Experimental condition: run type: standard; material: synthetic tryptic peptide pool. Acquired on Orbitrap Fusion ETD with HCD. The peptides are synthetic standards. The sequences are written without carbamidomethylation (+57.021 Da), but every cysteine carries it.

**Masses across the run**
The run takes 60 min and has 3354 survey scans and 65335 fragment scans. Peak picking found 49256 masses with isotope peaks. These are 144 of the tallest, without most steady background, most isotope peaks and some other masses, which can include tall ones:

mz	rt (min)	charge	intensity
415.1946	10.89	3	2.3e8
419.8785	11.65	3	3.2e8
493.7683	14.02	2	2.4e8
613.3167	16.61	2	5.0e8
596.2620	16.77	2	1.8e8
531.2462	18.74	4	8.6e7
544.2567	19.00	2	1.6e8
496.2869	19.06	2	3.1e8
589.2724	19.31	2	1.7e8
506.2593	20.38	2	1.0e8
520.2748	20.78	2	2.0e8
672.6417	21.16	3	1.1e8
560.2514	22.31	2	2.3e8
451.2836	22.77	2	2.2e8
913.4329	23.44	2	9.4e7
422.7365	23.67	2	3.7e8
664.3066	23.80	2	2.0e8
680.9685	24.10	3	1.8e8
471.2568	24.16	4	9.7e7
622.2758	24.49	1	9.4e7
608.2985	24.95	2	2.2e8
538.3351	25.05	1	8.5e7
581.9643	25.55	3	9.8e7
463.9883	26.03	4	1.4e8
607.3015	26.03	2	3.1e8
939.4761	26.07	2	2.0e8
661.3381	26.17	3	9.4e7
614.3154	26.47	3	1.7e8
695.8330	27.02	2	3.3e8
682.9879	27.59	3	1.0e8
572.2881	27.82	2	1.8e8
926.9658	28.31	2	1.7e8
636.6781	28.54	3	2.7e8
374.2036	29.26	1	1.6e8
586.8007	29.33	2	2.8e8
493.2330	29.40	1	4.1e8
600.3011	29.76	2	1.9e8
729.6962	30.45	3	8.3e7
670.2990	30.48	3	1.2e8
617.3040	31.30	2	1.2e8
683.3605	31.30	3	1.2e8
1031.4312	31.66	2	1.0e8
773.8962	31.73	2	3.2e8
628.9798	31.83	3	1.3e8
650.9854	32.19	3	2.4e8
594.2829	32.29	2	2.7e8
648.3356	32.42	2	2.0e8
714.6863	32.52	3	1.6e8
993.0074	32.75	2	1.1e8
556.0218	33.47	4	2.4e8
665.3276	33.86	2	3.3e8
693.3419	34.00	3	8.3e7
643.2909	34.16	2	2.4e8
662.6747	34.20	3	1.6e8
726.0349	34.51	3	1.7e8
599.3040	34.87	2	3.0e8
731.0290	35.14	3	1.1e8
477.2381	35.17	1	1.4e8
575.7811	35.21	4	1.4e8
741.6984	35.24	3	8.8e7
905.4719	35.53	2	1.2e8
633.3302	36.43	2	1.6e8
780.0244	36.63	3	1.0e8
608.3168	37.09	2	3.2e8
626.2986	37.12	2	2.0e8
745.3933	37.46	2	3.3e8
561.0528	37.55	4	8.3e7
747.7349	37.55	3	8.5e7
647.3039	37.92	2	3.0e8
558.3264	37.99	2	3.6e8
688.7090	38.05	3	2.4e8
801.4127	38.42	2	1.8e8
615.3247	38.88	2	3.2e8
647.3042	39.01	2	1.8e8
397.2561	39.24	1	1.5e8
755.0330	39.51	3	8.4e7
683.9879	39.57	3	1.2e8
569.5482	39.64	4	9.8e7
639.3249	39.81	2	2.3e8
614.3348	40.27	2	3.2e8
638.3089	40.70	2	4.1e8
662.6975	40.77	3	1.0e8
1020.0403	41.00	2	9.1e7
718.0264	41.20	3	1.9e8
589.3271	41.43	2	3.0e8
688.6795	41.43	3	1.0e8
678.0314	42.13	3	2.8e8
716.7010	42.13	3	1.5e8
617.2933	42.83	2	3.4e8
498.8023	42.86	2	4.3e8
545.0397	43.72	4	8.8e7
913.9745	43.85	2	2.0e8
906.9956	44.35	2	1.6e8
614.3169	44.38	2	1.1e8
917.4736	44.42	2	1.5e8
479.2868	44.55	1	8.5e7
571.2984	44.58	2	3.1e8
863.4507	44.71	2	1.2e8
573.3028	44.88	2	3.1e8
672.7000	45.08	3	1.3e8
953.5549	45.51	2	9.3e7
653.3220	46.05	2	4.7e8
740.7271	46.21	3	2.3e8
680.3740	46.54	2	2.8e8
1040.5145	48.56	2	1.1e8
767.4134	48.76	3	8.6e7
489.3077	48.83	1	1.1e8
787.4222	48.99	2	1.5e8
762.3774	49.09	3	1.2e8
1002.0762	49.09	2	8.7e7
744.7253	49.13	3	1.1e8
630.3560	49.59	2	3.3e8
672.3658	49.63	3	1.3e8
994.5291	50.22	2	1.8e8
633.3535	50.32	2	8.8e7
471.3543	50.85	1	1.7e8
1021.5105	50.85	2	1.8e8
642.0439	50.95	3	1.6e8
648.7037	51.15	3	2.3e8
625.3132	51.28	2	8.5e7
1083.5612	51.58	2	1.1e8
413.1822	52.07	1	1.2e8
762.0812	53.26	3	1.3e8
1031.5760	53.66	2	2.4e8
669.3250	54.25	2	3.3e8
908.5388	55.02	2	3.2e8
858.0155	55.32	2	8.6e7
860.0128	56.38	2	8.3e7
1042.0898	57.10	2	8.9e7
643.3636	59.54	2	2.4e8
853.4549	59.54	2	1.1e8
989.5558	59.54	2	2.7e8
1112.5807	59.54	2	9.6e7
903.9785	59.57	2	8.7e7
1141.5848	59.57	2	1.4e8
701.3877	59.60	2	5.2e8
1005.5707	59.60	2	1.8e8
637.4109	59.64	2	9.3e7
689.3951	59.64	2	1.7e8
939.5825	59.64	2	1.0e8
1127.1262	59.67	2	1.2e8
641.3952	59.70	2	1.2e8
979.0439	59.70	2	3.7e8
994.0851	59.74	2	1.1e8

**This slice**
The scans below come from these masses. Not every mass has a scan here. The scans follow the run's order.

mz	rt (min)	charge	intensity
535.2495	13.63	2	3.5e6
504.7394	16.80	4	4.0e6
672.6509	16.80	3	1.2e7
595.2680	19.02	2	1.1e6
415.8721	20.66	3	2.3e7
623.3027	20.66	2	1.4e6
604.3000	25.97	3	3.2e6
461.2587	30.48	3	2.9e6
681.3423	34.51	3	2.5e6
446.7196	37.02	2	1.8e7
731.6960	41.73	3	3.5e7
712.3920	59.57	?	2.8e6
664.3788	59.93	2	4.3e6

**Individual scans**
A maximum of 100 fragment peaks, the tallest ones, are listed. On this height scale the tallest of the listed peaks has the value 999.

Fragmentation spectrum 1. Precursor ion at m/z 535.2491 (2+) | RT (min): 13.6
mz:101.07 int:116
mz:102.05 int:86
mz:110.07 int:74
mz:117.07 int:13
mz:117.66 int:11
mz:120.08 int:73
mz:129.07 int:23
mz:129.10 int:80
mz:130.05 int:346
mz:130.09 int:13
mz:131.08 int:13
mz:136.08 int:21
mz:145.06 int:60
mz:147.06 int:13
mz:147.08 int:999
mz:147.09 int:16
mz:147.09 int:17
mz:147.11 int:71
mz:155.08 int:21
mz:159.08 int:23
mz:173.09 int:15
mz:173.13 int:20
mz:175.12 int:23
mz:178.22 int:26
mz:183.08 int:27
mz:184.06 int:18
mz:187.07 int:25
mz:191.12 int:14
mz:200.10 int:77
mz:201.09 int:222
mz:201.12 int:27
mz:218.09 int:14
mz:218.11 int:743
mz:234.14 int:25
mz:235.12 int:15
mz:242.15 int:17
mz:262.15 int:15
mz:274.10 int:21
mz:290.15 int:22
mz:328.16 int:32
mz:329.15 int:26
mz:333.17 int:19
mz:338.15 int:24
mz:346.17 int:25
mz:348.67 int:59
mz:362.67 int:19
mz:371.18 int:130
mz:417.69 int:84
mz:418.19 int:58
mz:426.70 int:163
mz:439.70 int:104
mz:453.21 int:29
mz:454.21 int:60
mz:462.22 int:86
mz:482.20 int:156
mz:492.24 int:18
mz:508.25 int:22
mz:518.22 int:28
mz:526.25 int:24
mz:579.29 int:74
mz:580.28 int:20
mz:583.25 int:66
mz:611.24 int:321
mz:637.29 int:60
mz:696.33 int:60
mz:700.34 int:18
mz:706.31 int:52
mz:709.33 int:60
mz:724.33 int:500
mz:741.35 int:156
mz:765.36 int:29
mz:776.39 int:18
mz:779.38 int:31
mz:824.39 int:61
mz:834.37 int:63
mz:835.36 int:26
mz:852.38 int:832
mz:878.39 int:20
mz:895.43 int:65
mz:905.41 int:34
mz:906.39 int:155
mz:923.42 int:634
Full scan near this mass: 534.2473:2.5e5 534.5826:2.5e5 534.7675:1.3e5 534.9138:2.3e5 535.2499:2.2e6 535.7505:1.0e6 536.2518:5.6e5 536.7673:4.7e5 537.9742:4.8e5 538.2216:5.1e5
Annotated peaks: 147.08 [y1 +Q]; 218.11 [y2 +A]; 346.17 [y3 +Q]; 145.06 [b2 +SG]; 274.10 [b3 +E]; 482.20 [b5 +AH]; 611.24 [b6 +E]; 724.33 [b7 +L]; 362.67 [b7++]; 852.38 [b8 +Q]; 426.70 [b8++]; 923.42 [b9 +A]; 462.22 [b9++]; 129.07 [y1-H2O]; 130.05 [y1-NH3]; 200.10 [y2-H2O]; 201.09 [y2-NH3]; 328.16 [y3-H2O]; 329.15 [y3-NH3]; 706.31 [b7-H2O]; 834.37 [b8-H2O]; 835.36 [b8-NH3]; 417.69 [b8-H2O++]; 418.19 [b8-NH3++]; 905.41 [b9-H2O]; 906.39 [b9-NH3]; 453.21 [b9-H2O++]; 117.07 [a2]; 454.21 [a5]; 583.25 [a6]; 696.33 [a7]; 824.39 [a8]; 895.43 [a9]; 159.08 [internal GE-CO]; 187.07 [internal GE]; 242.15 [internal LQ]; 338.15 [internal EAH]; 508.25 [internal HELQ]; 101.07 [imm Q]; 102.05 [imm E]; 110.07 [imm H]
Call: SGEAHELQAQ
Assignment confidence: very high, 99%

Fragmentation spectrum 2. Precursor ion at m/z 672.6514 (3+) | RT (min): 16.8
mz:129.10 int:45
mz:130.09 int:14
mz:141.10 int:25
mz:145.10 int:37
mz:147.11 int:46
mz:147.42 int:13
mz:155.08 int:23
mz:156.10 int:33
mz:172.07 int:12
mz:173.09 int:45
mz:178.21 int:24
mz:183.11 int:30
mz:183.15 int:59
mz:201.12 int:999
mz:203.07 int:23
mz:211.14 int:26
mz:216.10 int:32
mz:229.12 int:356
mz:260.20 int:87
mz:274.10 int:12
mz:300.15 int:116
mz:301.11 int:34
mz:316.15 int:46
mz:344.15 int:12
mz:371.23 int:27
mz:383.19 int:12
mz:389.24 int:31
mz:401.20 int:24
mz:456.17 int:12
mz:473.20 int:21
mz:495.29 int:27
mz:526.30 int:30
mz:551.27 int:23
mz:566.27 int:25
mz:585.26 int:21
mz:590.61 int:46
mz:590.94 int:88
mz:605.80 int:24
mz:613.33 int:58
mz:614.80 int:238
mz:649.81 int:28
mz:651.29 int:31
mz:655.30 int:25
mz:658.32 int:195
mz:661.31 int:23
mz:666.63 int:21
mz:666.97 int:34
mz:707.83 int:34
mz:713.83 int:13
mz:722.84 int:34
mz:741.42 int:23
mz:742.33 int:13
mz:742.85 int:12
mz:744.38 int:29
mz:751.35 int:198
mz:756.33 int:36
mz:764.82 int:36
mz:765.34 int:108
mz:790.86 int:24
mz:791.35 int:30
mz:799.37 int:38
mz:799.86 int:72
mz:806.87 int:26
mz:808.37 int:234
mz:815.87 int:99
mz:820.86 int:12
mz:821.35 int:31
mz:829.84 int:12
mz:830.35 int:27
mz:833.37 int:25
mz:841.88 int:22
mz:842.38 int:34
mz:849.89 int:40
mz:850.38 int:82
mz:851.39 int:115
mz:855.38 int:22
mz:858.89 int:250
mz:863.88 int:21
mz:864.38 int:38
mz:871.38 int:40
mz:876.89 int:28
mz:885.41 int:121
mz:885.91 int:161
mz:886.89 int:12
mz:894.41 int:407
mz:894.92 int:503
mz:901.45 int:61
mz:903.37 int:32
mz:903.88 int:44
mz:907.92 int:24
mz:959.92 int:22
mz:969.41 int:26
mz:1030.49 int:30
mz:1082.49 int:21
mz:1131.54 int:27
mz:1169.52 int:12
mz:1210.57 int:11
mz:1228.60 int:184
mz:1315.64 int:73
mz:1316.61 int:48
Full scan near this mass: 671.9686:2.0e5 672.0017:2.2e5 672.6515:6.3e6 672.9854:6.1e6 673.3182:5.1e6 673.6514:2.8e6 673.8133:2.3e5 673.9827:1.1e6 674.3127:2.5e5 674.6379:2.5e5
Annotated peaks: 147.11 [y1 +K]; 260.20 [y2 +L]; 389.24 [y3 +E]; 526.30 [y4 +H]; 613.33 [y5 +S]; 741.42 [y6 +K]; 901.45 [y7 +C]; 1030.49 [y8 +E]; 1131.54 [y9 +T]; 566.27 [y9++]; 1228.60 [y10 +P]; 614.80 [y10++]; 1315.64 [y11 +S]; 658.32 [y11++]; 722.84 [y12++ +E]; 751.35 [y13++ +G]; 808.37 [y14++ +N]; 858.89 [y15++ +T]; 894.41 [y16++ +A]; 229.12 [b2 +DI]; 300.15 [b3 +A]; 401.20 [b4 +T]; 129.10 [y1-H2O]; 130.09 [y1-NH3]; 371.23 [y3-H2O]; 1210.57 [y10-H2O]; 605.80 [y10-H2O++]; 649.81 [y11-NH3++]; 713.83 [y12-H2O++]; 742.33 [y13-H2O++]; 742.85 [y13-NH3++]; 799.37 [y14-H2O++]; 799.86 [y14-NH3++]; 849.89 [y15-H2O++]; 850.38 [y15-NH3++]; 885.91 [y16-NH3++]; 383.19 [b4-H2O]; 969.41 [b10-NH3]; 201.12 [a2]; 666.97 [parent-NH3+++]; 145.10 [internal AT-CO]; 155.08 [internal AT-H2O]; 172.07 [internal NG]; 173.09 [internal AT]; 216.10 [internal TN]; 274.10 [internal GES]; 301.11 [internal NGE]; 344.15 [internal ATNG]; 894.92 [y16++ isotope]
Call: DIATNGESPTECKSHELK
Assignment confidence: very high, 99%

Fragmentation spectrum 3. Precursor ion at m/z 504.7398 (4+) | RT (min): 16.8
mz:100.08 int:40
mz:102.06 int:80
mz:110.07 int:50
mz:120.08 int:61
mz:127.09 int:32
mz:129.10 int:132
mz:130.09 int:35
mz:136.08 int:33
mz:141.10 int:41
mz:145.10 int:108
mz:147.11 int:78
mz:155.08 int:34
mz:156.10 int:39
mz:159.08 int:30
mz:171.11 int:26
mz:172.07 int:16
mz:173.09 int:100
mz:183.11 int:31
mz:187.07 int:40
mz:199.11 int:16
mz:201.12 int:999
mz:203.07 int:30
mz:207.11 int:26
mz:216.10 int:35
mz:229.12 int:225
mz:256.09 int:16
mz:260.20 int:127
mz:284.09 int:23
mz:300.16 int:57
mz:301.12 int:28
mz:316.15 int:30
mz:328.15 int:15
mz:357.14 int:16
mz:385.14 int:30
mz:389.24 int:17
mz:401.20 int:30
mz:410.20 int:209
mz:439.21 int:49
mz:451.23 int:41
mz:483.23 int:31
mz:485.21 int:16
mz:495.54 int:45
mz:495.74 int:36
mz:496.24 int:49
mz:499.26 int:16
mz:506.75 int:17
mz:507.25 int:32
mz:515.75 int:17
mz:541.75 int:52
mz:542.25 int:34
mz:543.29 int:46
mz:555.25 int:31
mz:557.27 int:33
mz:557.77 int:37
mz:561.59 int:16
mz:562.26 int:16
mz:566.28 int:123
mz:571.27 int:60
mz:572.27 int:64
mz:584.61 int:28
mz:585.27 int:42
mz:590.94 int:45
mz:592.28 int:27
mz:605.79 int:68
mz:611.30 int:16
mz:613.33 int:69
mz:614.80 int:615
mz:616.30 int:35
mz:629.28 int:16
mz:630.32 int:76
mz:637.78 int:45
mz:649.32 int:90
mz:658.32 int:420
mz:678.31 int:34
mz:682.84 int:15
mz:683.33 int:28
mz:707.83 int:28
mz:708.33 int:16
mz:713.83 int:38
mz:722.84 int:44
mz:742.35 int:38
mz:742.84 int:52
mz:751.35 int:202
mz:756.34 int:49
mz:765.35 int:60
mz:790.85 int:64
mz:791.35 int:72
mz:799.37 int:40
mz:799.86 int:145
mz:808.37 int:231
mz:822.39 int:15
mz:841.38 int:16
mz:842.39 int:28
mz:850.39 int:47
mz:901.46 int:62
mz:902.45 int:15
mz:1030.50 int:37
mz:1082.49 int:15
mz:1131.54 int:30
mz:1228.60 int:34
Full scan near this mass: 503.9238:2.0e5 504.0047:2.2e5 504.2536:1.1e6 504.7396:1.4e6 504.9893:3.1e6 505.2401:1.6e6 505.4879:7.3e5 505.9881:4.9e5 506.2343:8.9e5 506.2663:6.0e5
Same neutral mass as scan 2, in a different charge state and at about the same time. Recurring here: scan 2's y9, y9++, y10, y10++, y11++, y12++, y13++ and y14++.
Annotated peaks: 147.11 [y1 +K]; 260.20 [y2 +L]; 389.24 [y3 +E]; 613.33 [y5 +SH]; 901.46 [y7 +CK]; 451.23 [y7++]; 1030.50 [y8 +E]; 515.75 [y8++]; 1131.54 [y9 +T]; 566.28 [y9++]; 1228.60 [y10 +P]; 614.80 [y10++]; 410.20 [y10+++]; 658.32 [y11++ +S]; 439.21 [y11+++]; 722.84 [y12++ +E]; 751.35 [y13++ +G]; 808.37 [y14++ +N]; 229.12 [b2 +DI]; 300.16 [b3 +A]; 401.20 [b4 +T]; 572.27 [b6 +NG]; 129.10 [y1-H2O]; 130.09 [y1-NH3]; 506.75 [y8-H2O++]; 557.27 [y9-H2O++]; 605.79 [y10-H2O++]; 649.32 [y11-H2O++]; 713.83 [y12-H2O++]; 742.35 [y13-H2O++]; 742.84 [y13-NH3++]; 799.37 [y14-H2O++]; 799.86 [y14-NH3++]; 850.39 [y15-NH3++]; 201.12 [a2]; 145.10 [internal AT-CO]; 155.08 [internal AT-H2O]; 159.08 [internal GE-CO]; 171.11 [internal PT-CO]; 172.07 [internal NG]; 173.09 [internal AT]; 187.07 [internal GE]; 199.11 [internal PT]; 216.10 [internal TN]; 301.12 [internal NGE]; 328.15 [internal PTE]; 102.06 [imm E]; 110.07 [imm H]; 557.77 [y9-H2O++ isotope]; 902.45 [y7 isotope]
Call: DIATNGESPTECKSHELK
Assignment confidence: very high, 99%

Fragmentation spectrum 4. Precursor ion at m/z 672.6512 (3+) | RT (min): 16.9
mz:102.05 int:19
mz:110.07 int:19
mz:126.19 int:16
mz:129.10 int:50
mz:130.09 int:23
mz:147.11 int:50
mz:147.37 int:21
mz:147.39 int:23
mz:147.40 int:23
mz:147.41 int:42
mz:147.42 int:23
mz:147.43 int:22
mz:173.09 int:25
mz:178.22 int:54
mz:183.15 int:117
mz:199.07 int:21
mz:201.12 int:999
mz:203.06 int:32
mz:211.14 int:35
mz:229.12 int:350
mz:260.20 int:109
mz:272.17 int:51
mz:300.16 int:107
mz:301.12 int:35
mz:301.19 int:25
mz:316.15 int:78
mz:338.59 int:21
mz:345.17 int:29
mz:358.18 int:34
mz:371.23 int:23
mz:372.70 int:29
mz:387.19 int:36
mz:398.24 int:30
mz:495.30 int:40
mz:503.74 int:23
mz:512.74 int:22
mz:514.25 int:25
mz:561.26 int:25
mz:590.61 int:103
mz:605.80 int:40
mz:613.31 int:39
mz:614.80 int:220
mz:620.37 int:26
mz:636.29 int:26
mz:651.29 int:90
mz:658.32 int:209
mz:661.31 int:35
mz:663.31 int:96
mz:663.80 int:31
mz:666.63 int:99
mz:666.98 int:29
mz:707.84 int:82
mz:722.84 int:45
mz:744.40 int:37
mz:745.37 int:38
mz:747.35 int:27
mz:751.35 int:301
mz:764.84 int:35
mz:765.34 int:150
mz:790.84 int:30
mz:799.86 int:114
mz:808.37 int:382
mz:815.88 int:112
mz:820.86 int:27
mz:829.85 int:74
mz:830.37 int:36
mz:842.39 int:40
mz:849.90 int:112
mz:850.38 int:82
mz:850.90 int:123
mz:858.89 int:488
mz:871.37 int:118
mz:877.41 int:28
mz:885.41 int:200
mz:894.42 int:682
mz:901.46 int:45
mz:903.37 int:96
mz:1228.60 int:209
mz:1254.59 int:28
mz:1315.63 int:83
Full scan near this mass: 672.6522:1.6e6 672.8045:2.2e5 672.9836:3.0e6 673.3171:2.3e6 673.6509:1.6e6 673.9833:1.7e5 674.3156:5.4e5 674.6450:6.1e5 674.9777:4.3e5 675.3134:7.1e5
Same precursor as scan 2 and at about the same time. Recurring here: that scan's y10++, y11, y11++, y12++, y13++, y14++, y15++ and y16++.
Annotated peaks: 147.11 [y1 +K]; 260.20 [y2 +L]; 901.46 [y7]; 1228.60 [y10 +PTE]; 614.80 [y10++]; 1315.63 [y11 +S]; 658.32 [y11++]; 722.84 [y12++ +E]; 751.35 [y13++ +G]; 808.37 [y14++ +N]; 858.89 [y15++ +T]; 894.42 [y16++ +A]; 229.12 [b2 +DI]; 300.16 [b3 +A]; 129.10 [y1-H2O]; 130.09 [y1-NH3]; 371.23 [y3-H2O]; 605.80 [y10-H2O++]; 799.86 [y14-NH3++]; 849.90 [y15-H2O++]; 850.38 [y15-NH3++]; 201.12 [a2]; 666.98 [parent-NH3+++]; 173.09 [internal AT]; 301.12 [internal NGE]; 102.05 [imm E]; 110.07 [imm H]
Call: DIATNGESPTECKSHELK
Assignment confidence: very high, 99%

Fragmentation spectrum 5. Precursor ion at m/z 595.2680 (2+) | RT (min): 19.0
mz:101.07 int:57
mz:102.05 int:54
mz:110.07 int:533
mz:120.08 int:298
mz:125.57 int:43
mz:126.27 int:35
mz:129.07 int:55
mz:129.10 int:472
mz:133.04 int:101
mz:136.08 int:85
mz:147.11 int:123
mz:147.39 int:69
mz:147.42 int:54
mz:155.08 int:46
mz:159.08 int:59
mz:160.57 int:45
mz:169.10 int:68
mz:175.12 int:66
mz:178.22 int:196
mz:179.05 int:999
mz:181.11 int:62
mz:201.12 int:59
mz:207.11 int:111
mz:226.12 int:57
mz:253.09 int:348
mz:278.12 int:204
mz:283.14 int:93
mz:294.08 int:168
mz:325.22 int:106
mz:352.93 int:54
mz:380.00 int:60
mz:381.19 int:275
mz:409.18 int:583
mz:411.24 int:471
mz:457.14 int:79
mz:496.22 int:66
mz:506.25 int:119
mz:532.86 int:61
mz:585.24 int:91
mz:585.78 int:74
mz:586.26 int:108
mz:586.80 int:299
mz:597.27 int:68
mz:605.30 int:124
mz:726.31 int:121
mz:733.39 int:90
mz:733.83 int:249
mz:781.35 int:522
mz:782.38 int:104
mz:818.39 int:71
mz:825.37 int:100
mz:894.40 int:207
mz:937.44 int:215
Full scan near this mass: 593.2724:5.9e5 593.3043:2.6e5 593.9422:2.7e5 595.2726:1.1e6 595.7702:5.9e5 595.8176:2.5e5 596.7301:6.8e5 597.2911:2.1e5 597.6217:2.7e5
Annotated peaks: no ion series assigned
Call: unknown

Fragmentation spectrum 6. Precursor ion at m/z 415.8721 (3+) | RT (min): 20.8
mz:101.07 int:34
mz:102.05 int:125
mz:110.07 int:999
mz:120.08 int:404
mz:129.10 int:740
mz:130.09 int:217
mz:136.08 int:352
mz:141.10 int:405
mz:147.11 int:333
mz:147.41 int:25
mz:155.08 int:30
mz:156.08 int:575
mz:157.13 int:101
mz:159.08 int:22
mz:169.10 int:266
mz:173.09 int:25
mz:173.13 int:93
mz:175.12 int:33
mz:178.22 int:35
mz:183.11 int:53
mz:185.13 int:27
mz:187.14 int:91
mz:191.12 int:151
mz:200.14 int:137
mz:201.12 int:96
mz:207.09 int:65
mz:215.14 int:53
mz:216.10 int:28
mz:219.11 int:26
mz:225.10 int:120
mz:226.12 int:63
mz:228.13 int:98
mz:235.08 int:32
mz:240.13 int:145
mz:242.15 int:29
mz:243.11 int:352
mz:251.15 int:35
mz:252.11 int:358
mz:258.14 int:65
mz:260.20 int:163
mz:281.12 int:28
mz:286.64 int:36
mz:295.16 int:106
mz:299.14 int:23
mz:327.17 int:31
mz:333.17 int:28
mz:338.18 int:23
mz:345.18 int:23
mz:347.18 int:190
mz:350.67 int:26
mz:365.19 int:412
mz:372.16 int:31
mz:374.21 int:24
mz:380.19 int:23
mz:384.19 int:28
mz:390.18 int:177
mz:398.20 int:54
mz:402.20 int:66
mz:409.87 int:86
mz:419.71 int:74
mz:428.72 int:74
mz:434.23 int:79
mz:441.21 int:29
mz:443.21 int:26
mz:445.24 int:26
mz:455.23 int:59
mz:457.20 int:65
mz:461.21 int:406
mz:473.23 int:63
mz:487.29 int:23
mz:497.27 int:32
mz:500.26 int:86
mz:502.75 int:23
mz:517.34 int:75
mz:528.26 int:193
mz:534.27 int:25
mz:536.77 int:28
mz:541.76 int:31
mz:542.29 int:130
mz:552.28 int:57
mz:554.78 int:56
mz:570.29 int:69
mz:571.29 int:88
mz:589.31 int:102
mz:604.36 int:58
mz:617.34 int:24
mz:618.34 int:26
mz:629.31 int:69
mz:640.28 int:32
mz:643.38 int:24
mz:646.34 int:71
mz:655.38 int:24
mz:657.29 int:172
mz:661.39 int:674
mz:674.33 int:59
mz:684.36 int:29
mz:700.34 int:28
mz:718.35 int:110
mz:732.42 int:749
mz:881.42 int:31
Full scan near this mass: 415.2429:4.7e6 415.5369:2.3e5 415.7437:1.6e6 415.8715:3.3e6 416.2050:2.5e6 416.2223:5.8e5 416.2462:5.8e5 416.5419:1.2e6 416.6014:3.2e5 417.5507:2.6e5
Annotated peaks: 156.08 [y1 +H]; 243.11 [y2 +S]; 390.18 [y3 +F]; 461.21 [y4 +A]; 589.31 [y5 +K]; 295.16 [y5++]; 718.35 [y6 +E]; 881.42 [y7 +Y]; 441.21 [y7++]; 554.78 [y9++ +NI]; 252.11 [b2 +HN]; 365.19 [b3 +I]; 528.26 [b4 +Y]; 657.29 [b5 +E]; 428.72 [b7++ +KA]; 225.10 [y2-H2O]; 372.16 [y3-H2O]; 443.21 [y4-H2O]; 286.64 [y5-NH3++]; 700.34 [y6-H2O]; 350.67 [y6-H2O++]; 235.08 [b2-NH3]; 347.18 [b3-H2O]; 640.28 [b5-NH3]; 384.19 [b6-H2O++]; 419.71 [b7-H2O++]; 536.77 [b9-H2O++]; 500.26 [a4]; 409.87 [parent-H2O+++]; 191.12 [internal AF-CO]; 200.14 [internal KA]; 219.11 [internal AF]; 228.13 [internal NI]; 240.13 [internal EK-H2O]; 258.14 [internal EK]; 102.05 [imm E]; 110.07 [imm H]; 120.08 [imm F]; 136.08 [imm Y]
Call: HNIYEKAFSH
Assignment confidence: very high, 99%

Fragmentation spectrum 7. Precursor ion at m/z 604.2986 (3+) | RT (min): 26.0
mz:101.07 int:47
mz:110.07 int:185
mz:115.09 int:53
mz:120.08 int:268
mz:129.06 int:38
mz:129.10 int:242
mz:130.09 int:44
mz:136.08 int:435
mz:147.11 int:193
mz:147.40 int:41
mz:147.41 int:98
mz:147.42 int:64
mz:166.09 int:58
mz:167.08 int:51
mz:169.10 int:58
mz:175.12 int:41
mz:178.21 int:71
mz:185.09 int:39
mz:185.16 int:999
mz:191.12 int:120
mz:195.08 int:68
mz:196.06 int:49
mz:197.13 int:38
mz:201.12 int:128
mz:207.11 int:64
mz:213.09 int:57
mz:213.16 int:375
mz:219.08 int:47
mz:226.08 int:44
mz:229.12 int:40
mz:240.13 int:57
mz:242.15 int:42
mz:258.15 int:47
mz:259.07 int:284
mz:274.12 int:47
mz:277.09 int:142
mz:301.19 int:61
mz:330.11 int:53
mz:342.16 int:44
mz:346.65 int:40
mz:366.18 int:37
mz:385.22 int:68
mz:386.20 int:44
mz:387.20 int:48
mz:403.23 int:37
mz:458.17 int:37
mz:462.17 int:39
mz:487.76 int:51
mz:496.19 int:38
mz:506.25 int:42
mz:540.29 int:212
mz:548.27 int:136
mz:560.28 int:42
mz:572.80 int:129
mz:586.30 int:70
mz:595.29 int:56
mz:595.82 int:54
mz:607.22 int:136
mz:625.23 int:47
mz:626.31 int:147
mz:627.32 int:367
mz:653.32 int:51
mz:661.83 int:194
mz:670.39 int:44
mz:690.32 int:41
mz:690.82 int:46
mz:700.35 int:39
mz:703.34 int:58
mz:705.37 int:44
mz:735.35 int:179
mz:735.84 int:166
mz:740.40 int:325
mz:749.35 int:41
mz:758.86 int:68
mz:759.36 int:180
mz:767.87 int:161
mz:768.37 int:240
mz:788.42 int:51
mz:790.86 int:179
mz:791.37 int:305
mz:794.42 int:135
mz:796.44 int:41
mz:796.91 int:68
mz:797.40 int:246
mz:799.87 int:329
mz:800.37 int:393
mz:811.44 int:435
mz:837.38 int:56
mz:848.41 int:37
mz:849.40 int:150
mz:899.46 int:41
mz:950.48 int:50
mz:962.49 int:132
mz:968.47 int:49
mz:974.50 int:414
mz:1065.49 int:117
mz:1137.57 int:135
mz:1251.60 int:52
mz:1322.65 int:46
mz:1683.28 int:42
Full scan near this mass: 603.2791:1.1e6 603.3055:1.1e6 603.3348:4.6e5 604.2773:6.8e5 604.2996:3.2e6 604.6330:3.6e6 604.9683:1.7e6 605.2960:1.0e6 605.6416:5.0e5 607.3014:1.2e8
Annotated peaks: 147.11 [y1 +K]; 403.23 [y3 +QQ]; 540.29 [y4 +H]; 627.32 [y5 +S]; 740.40 [y6 +L]; 811.44 [y7 +A]; 974.50 [y8 +Y]; 487.76 [y8++]; 1137.57 [y9 +Y]; 1251.60 [y10 +N]; 626.31 [y10++]; 1322.65 [y11 +A]; 661.83 [y11++]; 735.35 [y12++ +M(ox)]; 799.87 [y13++ +E]; 849.40 [y14++ +V]; 213.16 [b2 +LV]; 560.28 [b5 +EM(ox)A]; 837.38 [b7 +NY]; 129.10 [y1-H2O]; 130.09 [y1-NH3]; 258.15 [y2-NH3]; 385.22 [y3-H2O]; 386.20 [y3-NH3]; 794.42 [y7-NH3]; 653.32 [y11-NH3++]; 703.34 [y12-CH4SO++]; 767.87 [y13-CH4SO++]; 790.86 [y13-H2O++]; 185.16 [a2]; 201.12 [internal LS]; 219.08 [internal M(ox)A]; 229.12 [internal VE]; 259.07 [internal EM(ox)-H2O]; 277.09 [internal EM(ox)]; 462.17 [internal EM(ox)AN]; 496.19 [internal M(ox)ANY]; 101.07 [imm Q]; 110.07 [imm H]; 136.08 [imm Y]; 735.84 [y12++ isotope]; 768.37 [y13-CH4SO++ isotope]; 791.37 [y13-H2O++ isotope]; 800.37 [y13++ isotope]
Call: LVEM(ox)ANYYALSHQQK
Assignment confidence: very high, 99%

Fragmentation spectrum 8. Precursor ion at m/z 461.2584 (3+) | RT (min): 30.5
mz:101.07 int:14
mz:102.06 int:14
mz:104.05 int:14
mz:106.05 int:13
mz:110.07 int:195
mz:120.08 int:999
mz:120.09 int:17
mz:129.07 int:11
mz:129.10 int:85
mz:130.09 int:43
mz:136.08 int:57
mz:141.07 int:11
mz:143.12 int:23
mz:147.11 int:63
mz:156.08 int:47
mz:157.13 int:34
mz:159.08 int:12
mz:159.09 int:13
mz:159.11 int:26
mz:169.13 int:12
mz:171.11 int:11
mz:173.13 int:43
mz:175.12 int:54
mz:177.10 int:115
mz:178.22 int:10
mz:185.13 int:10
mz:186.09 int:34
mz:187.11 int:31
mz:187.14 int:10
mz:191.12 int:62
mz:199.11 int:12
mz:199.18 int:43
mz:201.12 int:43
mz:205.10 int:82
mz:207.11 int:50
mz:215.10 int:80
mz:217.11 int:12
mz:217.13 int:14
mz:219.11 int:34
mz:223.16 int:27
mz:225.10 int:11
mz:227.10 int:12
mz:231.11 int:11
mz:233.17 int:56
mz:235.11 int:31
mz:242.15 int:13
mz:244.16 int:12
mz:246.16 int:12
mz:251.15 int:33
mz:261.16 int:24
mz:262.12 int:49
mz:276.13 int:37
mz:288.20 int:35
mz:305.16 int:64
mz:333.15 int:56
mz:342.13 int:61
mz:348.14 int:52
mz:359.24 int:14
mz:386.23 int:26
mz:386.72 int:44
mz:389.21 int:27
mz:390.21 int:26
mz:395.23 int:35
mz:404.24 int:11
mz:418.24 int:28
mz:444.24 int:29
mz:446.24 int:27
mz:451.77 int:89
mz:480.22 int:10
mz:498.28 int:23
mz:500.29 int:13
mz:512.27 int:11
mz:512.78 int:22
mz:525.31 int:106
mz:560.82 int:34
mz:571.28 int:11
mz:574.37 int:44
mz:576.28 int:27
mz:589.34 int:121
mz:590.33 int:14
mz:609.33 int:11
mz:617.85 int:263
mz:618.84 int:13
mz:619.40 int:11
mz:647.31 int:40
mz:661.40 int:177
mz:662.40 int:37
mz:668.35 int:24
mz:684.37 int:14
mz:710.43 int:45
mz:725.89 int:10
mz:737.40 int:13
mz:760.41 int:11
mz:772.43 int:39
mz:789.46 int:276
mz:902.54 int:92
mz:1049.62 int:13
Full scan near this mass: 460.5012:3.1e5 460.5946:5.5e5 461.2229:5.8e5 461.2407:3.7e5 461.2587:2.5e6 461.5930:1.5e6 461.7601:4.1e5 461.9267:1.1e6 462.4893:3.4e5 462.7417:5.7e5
Annotated peaks: 175.12 [y1 +R]; 246.16 [y2 +A]; 359.24 [y3 +L]; 574.37 [y5 +SK]; 661.40 [y6 +S]; 789.46 [y7 +Q]; 395.23 [y7++]; 902.54 [y8 +I]; 451.77 [y8++]; 1049.62 [y9 +F]; 525.31 [y9++]; 560.82 [y10++ +A]; 589.34 [y11++ +G]; 617.85 [y12++ +G]; 205.10 [b2 +FG]; 262.12 [b3 +G]; 333.15 [b4 +A]; 480.22 [b5 +F]; 512.27 [b10++]; 772.43 [y7-NH3]; 386.23 [y7-H2O++]; 386.72 [y7-NH3++]; 609.33 [y12-NH3++]; 177.10 [a2]; 305.16 [a4]; 129.07 [internal GA]; 157.13 [internal LA-CO]; 185.13 [internal LA]; 186.09 [internal GGA]; 191.12 [internal AF-CO]; 219.11 [internal AF]; 233.17 [internal FI-CO]; 242.15 [internal IQ]; 261.16 [internal FI]; 276.13 [internal GAF]; 389.21 [internal FIQ]; 101.07 [imm Q]; 120.08 [imm F]; 662.40 [y6 isotope]
Call: FGGAFIQSSKLAR
Assignment confidence: very high, 99%

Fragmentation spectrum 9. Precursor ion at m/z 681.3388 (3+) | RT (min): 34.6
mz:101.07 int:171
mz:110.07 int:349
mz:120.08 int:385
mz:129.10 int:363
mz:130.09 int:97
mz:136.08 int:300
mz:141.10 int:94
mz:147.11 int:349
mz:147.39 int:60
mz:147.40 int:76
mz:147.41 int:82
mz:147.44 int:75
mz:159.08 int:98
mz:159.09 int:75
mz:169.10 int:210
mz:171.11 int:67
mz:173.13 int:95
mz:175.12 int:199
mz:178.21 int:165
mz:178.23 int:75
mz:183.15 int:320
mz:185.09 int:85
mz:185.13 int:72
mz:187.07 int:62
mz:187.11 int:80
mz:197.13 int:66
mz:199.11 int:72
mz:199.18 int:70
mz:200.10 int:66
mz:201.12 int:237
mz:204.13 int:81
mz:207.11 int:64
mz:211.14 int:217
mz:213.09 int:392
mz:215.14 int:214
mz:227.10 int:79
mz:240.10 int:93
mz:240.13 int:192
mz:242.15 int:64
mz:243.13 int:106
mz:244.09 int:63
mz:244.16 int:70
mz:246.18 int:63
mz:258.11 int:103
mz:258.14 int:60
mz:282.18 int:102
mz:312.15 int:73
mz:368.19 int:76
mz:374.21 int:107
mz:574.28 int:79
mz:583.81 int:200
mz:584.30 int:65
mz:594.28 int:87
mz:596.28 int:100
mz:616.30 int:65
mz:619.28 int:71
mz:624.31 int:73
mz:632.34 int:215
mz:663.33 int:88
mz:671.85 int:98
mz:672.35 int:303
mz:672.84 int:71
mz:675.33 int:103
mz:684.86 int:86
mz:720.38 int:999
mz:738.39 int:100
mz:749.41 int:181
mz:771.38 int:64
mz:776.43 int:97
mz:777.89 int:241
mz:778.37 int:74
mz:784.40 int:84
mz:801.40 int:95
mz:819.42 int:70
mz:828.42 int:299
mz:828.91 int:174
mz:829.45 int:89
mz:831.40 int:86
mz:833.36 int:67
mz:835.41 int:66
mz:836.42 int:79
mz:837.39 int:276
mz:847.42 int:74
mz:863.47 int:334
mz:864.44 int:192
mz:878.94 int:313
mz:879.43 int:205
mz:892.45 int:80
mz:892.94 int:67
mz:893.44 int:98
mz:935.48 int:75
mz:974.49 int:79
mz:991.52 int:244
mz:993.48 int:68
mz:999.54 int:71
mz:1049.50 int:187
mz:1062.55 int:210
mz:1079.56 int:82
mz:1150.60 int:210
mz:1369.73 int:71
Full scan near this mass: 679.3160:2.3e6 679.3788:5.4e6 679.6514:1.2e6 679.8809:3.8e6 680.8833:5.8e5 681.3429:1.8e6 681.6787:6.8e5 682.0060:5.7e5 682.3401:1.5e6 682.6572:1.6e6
Annotated peaks: no ion series assigned
Call: no peptide assigned

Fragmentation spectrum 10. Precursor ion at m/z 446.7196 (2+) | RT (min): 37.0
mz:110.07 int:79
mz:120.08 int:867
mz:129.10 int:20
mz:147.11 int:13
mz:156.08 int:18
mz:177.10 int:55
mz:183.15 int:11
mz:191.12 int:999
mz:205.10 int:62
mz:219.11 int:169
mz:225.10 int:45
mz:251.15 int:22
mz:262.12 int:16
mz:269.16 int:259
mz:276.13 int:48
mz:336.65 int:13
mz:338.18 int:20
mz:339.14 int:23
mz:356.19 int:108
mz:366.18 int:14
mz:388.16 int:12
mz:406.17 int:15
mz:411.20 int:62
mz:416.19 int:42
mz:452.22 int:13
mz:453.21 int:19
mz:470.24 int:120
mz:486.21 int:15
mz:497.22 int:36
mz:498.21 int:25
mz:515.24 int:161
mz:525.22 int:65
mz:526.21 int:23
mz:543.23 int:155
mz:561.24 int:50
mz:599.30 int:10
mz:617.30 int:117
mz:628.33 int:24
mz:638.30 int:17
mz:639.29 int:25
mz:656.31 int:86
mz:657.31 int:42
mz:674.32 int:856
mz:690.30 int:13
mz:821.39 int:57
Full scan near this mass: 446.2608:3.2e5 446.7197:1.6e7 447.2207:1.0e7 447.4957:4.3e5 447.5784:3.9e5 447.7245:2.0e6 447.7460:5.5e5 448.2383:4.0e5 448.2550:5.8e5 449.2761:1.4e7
Annotated peaks: 269.16 [y2 +HL]; 356.19 [y3 +S]; 470.24 [y4 +N]; 617.30 [y5 +F]; 674.32 [y6 +G]; 821.39 [y7 +F]; 411.20 [y7++]; 219.11 [b2 +AF]; 276.13 [b3 +G]; 251.15 [y2-H2O]; 338.18 [y3-H2O]; 452.22 [y4-H2O]; 453.21 [y4-NH3]; 599.30 [y5-H2O]; 656.31 [y6-H2O]; 657.31 [y6-NH3]; 191.12 [a2]; 177.10 [internal FG-CO]; 205.10 [internal FG]; 225.10 [internal SH]; 262.12 [internal FN]; 339.14 [internal NSH]; 406.17 [internal GFNS]; 486.21 [internal FNSH]; 110.07 [imm H]; 120.08 [imm F]
Call: AFGFNSHL
Assignment confidence: very high, 99%

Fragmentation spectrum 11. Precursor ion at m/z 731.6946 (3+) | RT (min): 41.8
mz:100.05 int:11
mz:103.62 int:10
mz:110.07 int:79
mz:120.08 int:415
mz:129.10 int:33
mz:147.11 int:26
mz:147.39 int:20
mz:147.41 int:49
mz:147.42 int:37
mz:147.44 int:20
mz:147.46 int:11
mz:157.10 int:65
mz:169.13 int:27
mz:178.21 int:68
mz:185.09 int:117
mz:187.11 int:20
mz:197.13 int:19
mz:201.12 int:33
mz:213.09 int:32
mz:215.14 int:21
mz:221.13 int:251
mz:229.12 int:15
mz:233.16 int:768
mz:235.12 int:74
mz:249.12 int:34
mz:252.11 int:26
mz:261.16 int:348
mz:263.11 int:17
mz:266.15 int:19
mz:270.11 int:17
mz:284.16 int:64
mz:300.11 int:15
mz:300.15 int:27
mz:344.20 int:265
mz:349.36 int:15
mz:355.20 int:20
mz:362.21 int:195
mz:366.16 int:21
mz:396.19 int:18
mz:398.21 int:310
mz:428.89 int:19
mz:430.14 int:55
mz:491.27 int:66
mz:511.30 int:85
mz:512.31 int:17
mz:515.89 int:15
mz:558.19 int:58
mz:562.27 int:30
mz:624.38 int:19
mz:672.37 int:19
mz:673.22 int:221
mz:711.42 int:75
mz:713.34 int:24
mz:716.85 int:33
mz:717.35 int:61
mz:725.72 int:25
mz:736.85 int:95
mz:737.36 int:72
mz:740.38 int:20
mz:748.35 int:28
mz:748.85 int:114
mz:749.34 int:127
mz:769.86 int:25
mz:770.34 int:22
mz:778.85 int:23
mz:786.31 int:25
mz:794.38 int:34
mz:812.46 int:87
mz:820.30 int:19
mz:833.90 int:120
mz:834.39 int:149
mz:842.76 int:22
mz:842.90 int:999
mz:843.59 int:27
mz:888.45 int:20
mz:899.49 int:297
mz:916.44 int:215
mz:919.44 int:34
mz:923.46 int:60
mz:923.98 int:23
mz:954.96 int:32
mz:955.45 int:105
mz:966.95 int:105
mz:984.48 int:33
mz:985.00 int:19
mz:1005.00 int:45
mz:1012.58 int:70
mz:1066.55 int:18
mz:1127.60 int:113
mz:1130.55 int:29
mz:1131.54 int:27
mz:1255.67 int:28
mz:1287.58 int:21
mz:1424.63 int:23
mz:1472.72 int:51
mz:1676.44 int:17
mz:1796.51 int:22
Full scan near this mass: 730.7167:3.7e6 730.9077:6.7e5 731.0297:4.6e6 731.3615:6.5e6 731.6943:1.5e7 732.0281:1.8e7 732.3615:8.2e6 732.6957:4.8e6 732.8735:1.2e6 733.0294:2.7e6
Annotated peaks: 147.11 [y1 +K]; 398.21 [y3 +HN]; 511.30 [y4 +I]; 624.38 [y5 +L]; 711.42 [y6 +S]; 812.46 [y7 +T]; 899.49 [y8 +S]; 1012.58 [y9 +I]; 1127.60 [y10 +D]; 1255.67 [y11 +Q]; 1472.72 [y13 +GC]; 736.85 [y13++]; 794.38 [y14++ +D]; 842.90 [y15++ +P]; 916.44 [y16++ +F]; 261.16 [b2 +FI]; 362.21 [b3 +T]; 966.95 [b17++]; 129.10 [y1-H2O]; 833.90 [y15-H2O++]; 834.39 [y15-NH3++]; 344.20 [b3-H2O]; 491.27 [b4-H2O]; 233.16 [a2]; 185.09 [internal PD-CO]; 197.13 [internal IT-H2O]; 201.12 [internal IS]; 213.09 [internal PD]; 215.14 [internal IT]; 221.13 [internal TF-CO]; 229.12 [internal DI]; 249.12 [internal TF]; 252.11 [internal HN]; 270.11 [internal PDG]; 430.14 [internal PDGC]; 558.19 [internal PDGCQ]; 673.22 [internal PDGCQD]; 110.07 [imm H]; 120.08 [imm F]; 512.31 [y4 isotope]; 737.36 [y13++ isotope]
Call: FITFPDGCQDISTSLIHNK
Assignment confidence: very high, 99%

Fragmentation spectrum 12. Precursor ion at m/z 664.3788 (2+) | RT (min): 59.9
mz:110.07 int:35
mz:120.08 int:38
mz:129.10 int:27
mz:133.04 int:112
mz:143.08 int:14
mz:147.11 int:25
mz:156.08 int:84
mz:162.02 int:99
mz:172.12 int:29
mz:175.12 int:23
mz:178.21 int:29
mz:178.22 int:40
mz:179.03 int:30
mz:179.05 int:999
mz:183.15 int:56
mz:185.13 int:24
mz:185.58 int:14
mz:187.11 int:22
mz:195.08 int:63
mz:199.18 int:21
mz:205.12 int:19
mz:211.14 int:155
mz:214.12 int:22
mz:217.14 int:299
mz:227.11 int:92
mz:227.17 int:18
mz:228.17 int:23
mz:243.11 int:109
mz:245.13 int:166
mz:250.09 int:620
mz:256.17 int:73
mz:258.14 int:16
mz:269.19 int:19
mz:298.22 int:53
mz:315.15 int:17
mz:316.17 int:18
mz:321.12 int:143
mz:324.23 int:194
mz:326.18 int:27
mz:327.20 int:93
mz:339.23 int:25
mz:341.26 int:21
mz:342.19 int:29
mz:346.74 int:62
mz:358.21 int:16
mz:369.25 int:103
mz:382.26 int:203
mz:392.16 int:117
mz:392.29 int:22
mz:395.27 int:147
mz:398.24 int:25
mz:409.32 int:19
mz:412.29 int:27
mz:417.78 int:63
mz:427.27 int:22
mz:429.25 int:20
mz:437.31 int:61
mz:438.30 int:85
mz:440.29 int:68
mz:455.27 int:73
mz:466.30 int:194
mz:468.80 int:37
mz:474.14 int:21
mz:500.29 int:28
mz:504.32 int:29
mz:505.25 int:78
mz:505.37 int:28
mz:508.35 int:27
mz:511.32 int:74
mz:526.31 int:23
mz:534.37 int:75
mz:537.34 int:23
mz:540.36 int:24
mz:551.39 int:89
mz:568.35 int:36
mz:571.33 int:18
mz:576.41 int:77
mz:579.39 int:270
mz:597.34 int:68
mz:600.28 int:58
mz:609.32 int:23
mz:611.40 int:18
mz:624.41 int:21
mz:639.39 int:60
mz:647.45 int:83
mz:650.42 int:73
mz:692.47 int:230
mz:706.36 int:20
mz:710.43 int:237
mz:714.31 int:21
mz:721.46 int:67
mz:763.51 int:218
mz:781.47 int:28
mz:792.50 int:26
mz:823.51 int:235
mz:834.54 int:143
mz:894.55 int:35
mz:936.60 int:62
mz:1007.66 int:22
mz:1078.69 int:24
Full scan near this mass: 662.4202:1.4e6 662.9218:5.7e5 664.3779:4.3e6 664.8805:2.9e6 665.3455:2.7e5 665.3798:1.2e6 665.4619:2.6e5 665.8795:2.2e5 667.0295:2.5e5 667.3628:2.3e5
Annotated peaks: 179.05 [y1 +C]; 250.09 [y2 +A]; 321.12 [y3 +A]; 392.16 [y4 +A]; 505.25 [y5 +L]; 245.13 [b2 +ML]; 342.19 [b3 +P]; 455.27 [b4 +L]; 568.35 [b5 +L]; 639.39 [b6 +A]; 710.43 [b7 +A]; 823.51 [b8 +L]; 936.60 [b9 +L]; 1078.69 [b11 +AA]; 217.14 [a2]; 427.27 [a4]; 540.36 [a5]; 611.40 [a6]; 143.08 [internal AA]; 183.15 [internal LP-CO]; 185.13 [internal LA]; 199.18 [internal LL-CO]; 211.14 [internal LP]; 214.12 [internal AAA]; 227.17 [internal LL]; 256.17 [internal LAA]; 298.22 [internal LLA]; 324.23 [internal LPL]; 327.20 [internal LAAA]; 369.25 [internal LLAA]; 395.27 [internal PLLA]; 437.31 [internal LPLL]; 466.30 [internal PLLAA]; 579.39 [internal PLLAAL]; 133.04 [imm C(cam)]
Call: MLPLLAALLAAAC
Assignment confidence: very high, 99%

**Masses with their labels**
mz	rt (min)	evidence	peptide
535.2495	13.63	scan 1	SGEAHELQAQ
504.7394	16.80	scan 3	DIATNGESPTECKSHELK
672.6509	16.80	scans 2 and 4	DIATNGESPTECKSHELK
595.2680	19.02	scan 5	not assigned
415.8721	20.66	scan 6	HNIYEKAFSH
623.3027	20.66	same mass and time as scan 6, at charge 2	HNIYEKAFSH
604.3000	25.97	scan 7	LVEM(ox)ANYYALSHQQK
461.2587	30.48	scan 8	FGGAFIQSSKLAR
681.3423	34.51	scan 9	not assigned
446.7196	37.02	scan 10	AFGFNSHL
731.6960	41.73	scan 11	FITFPDGCQDISTSLIHNK
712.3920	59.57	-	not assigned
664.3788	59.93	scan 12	MLPLLAALLAAAC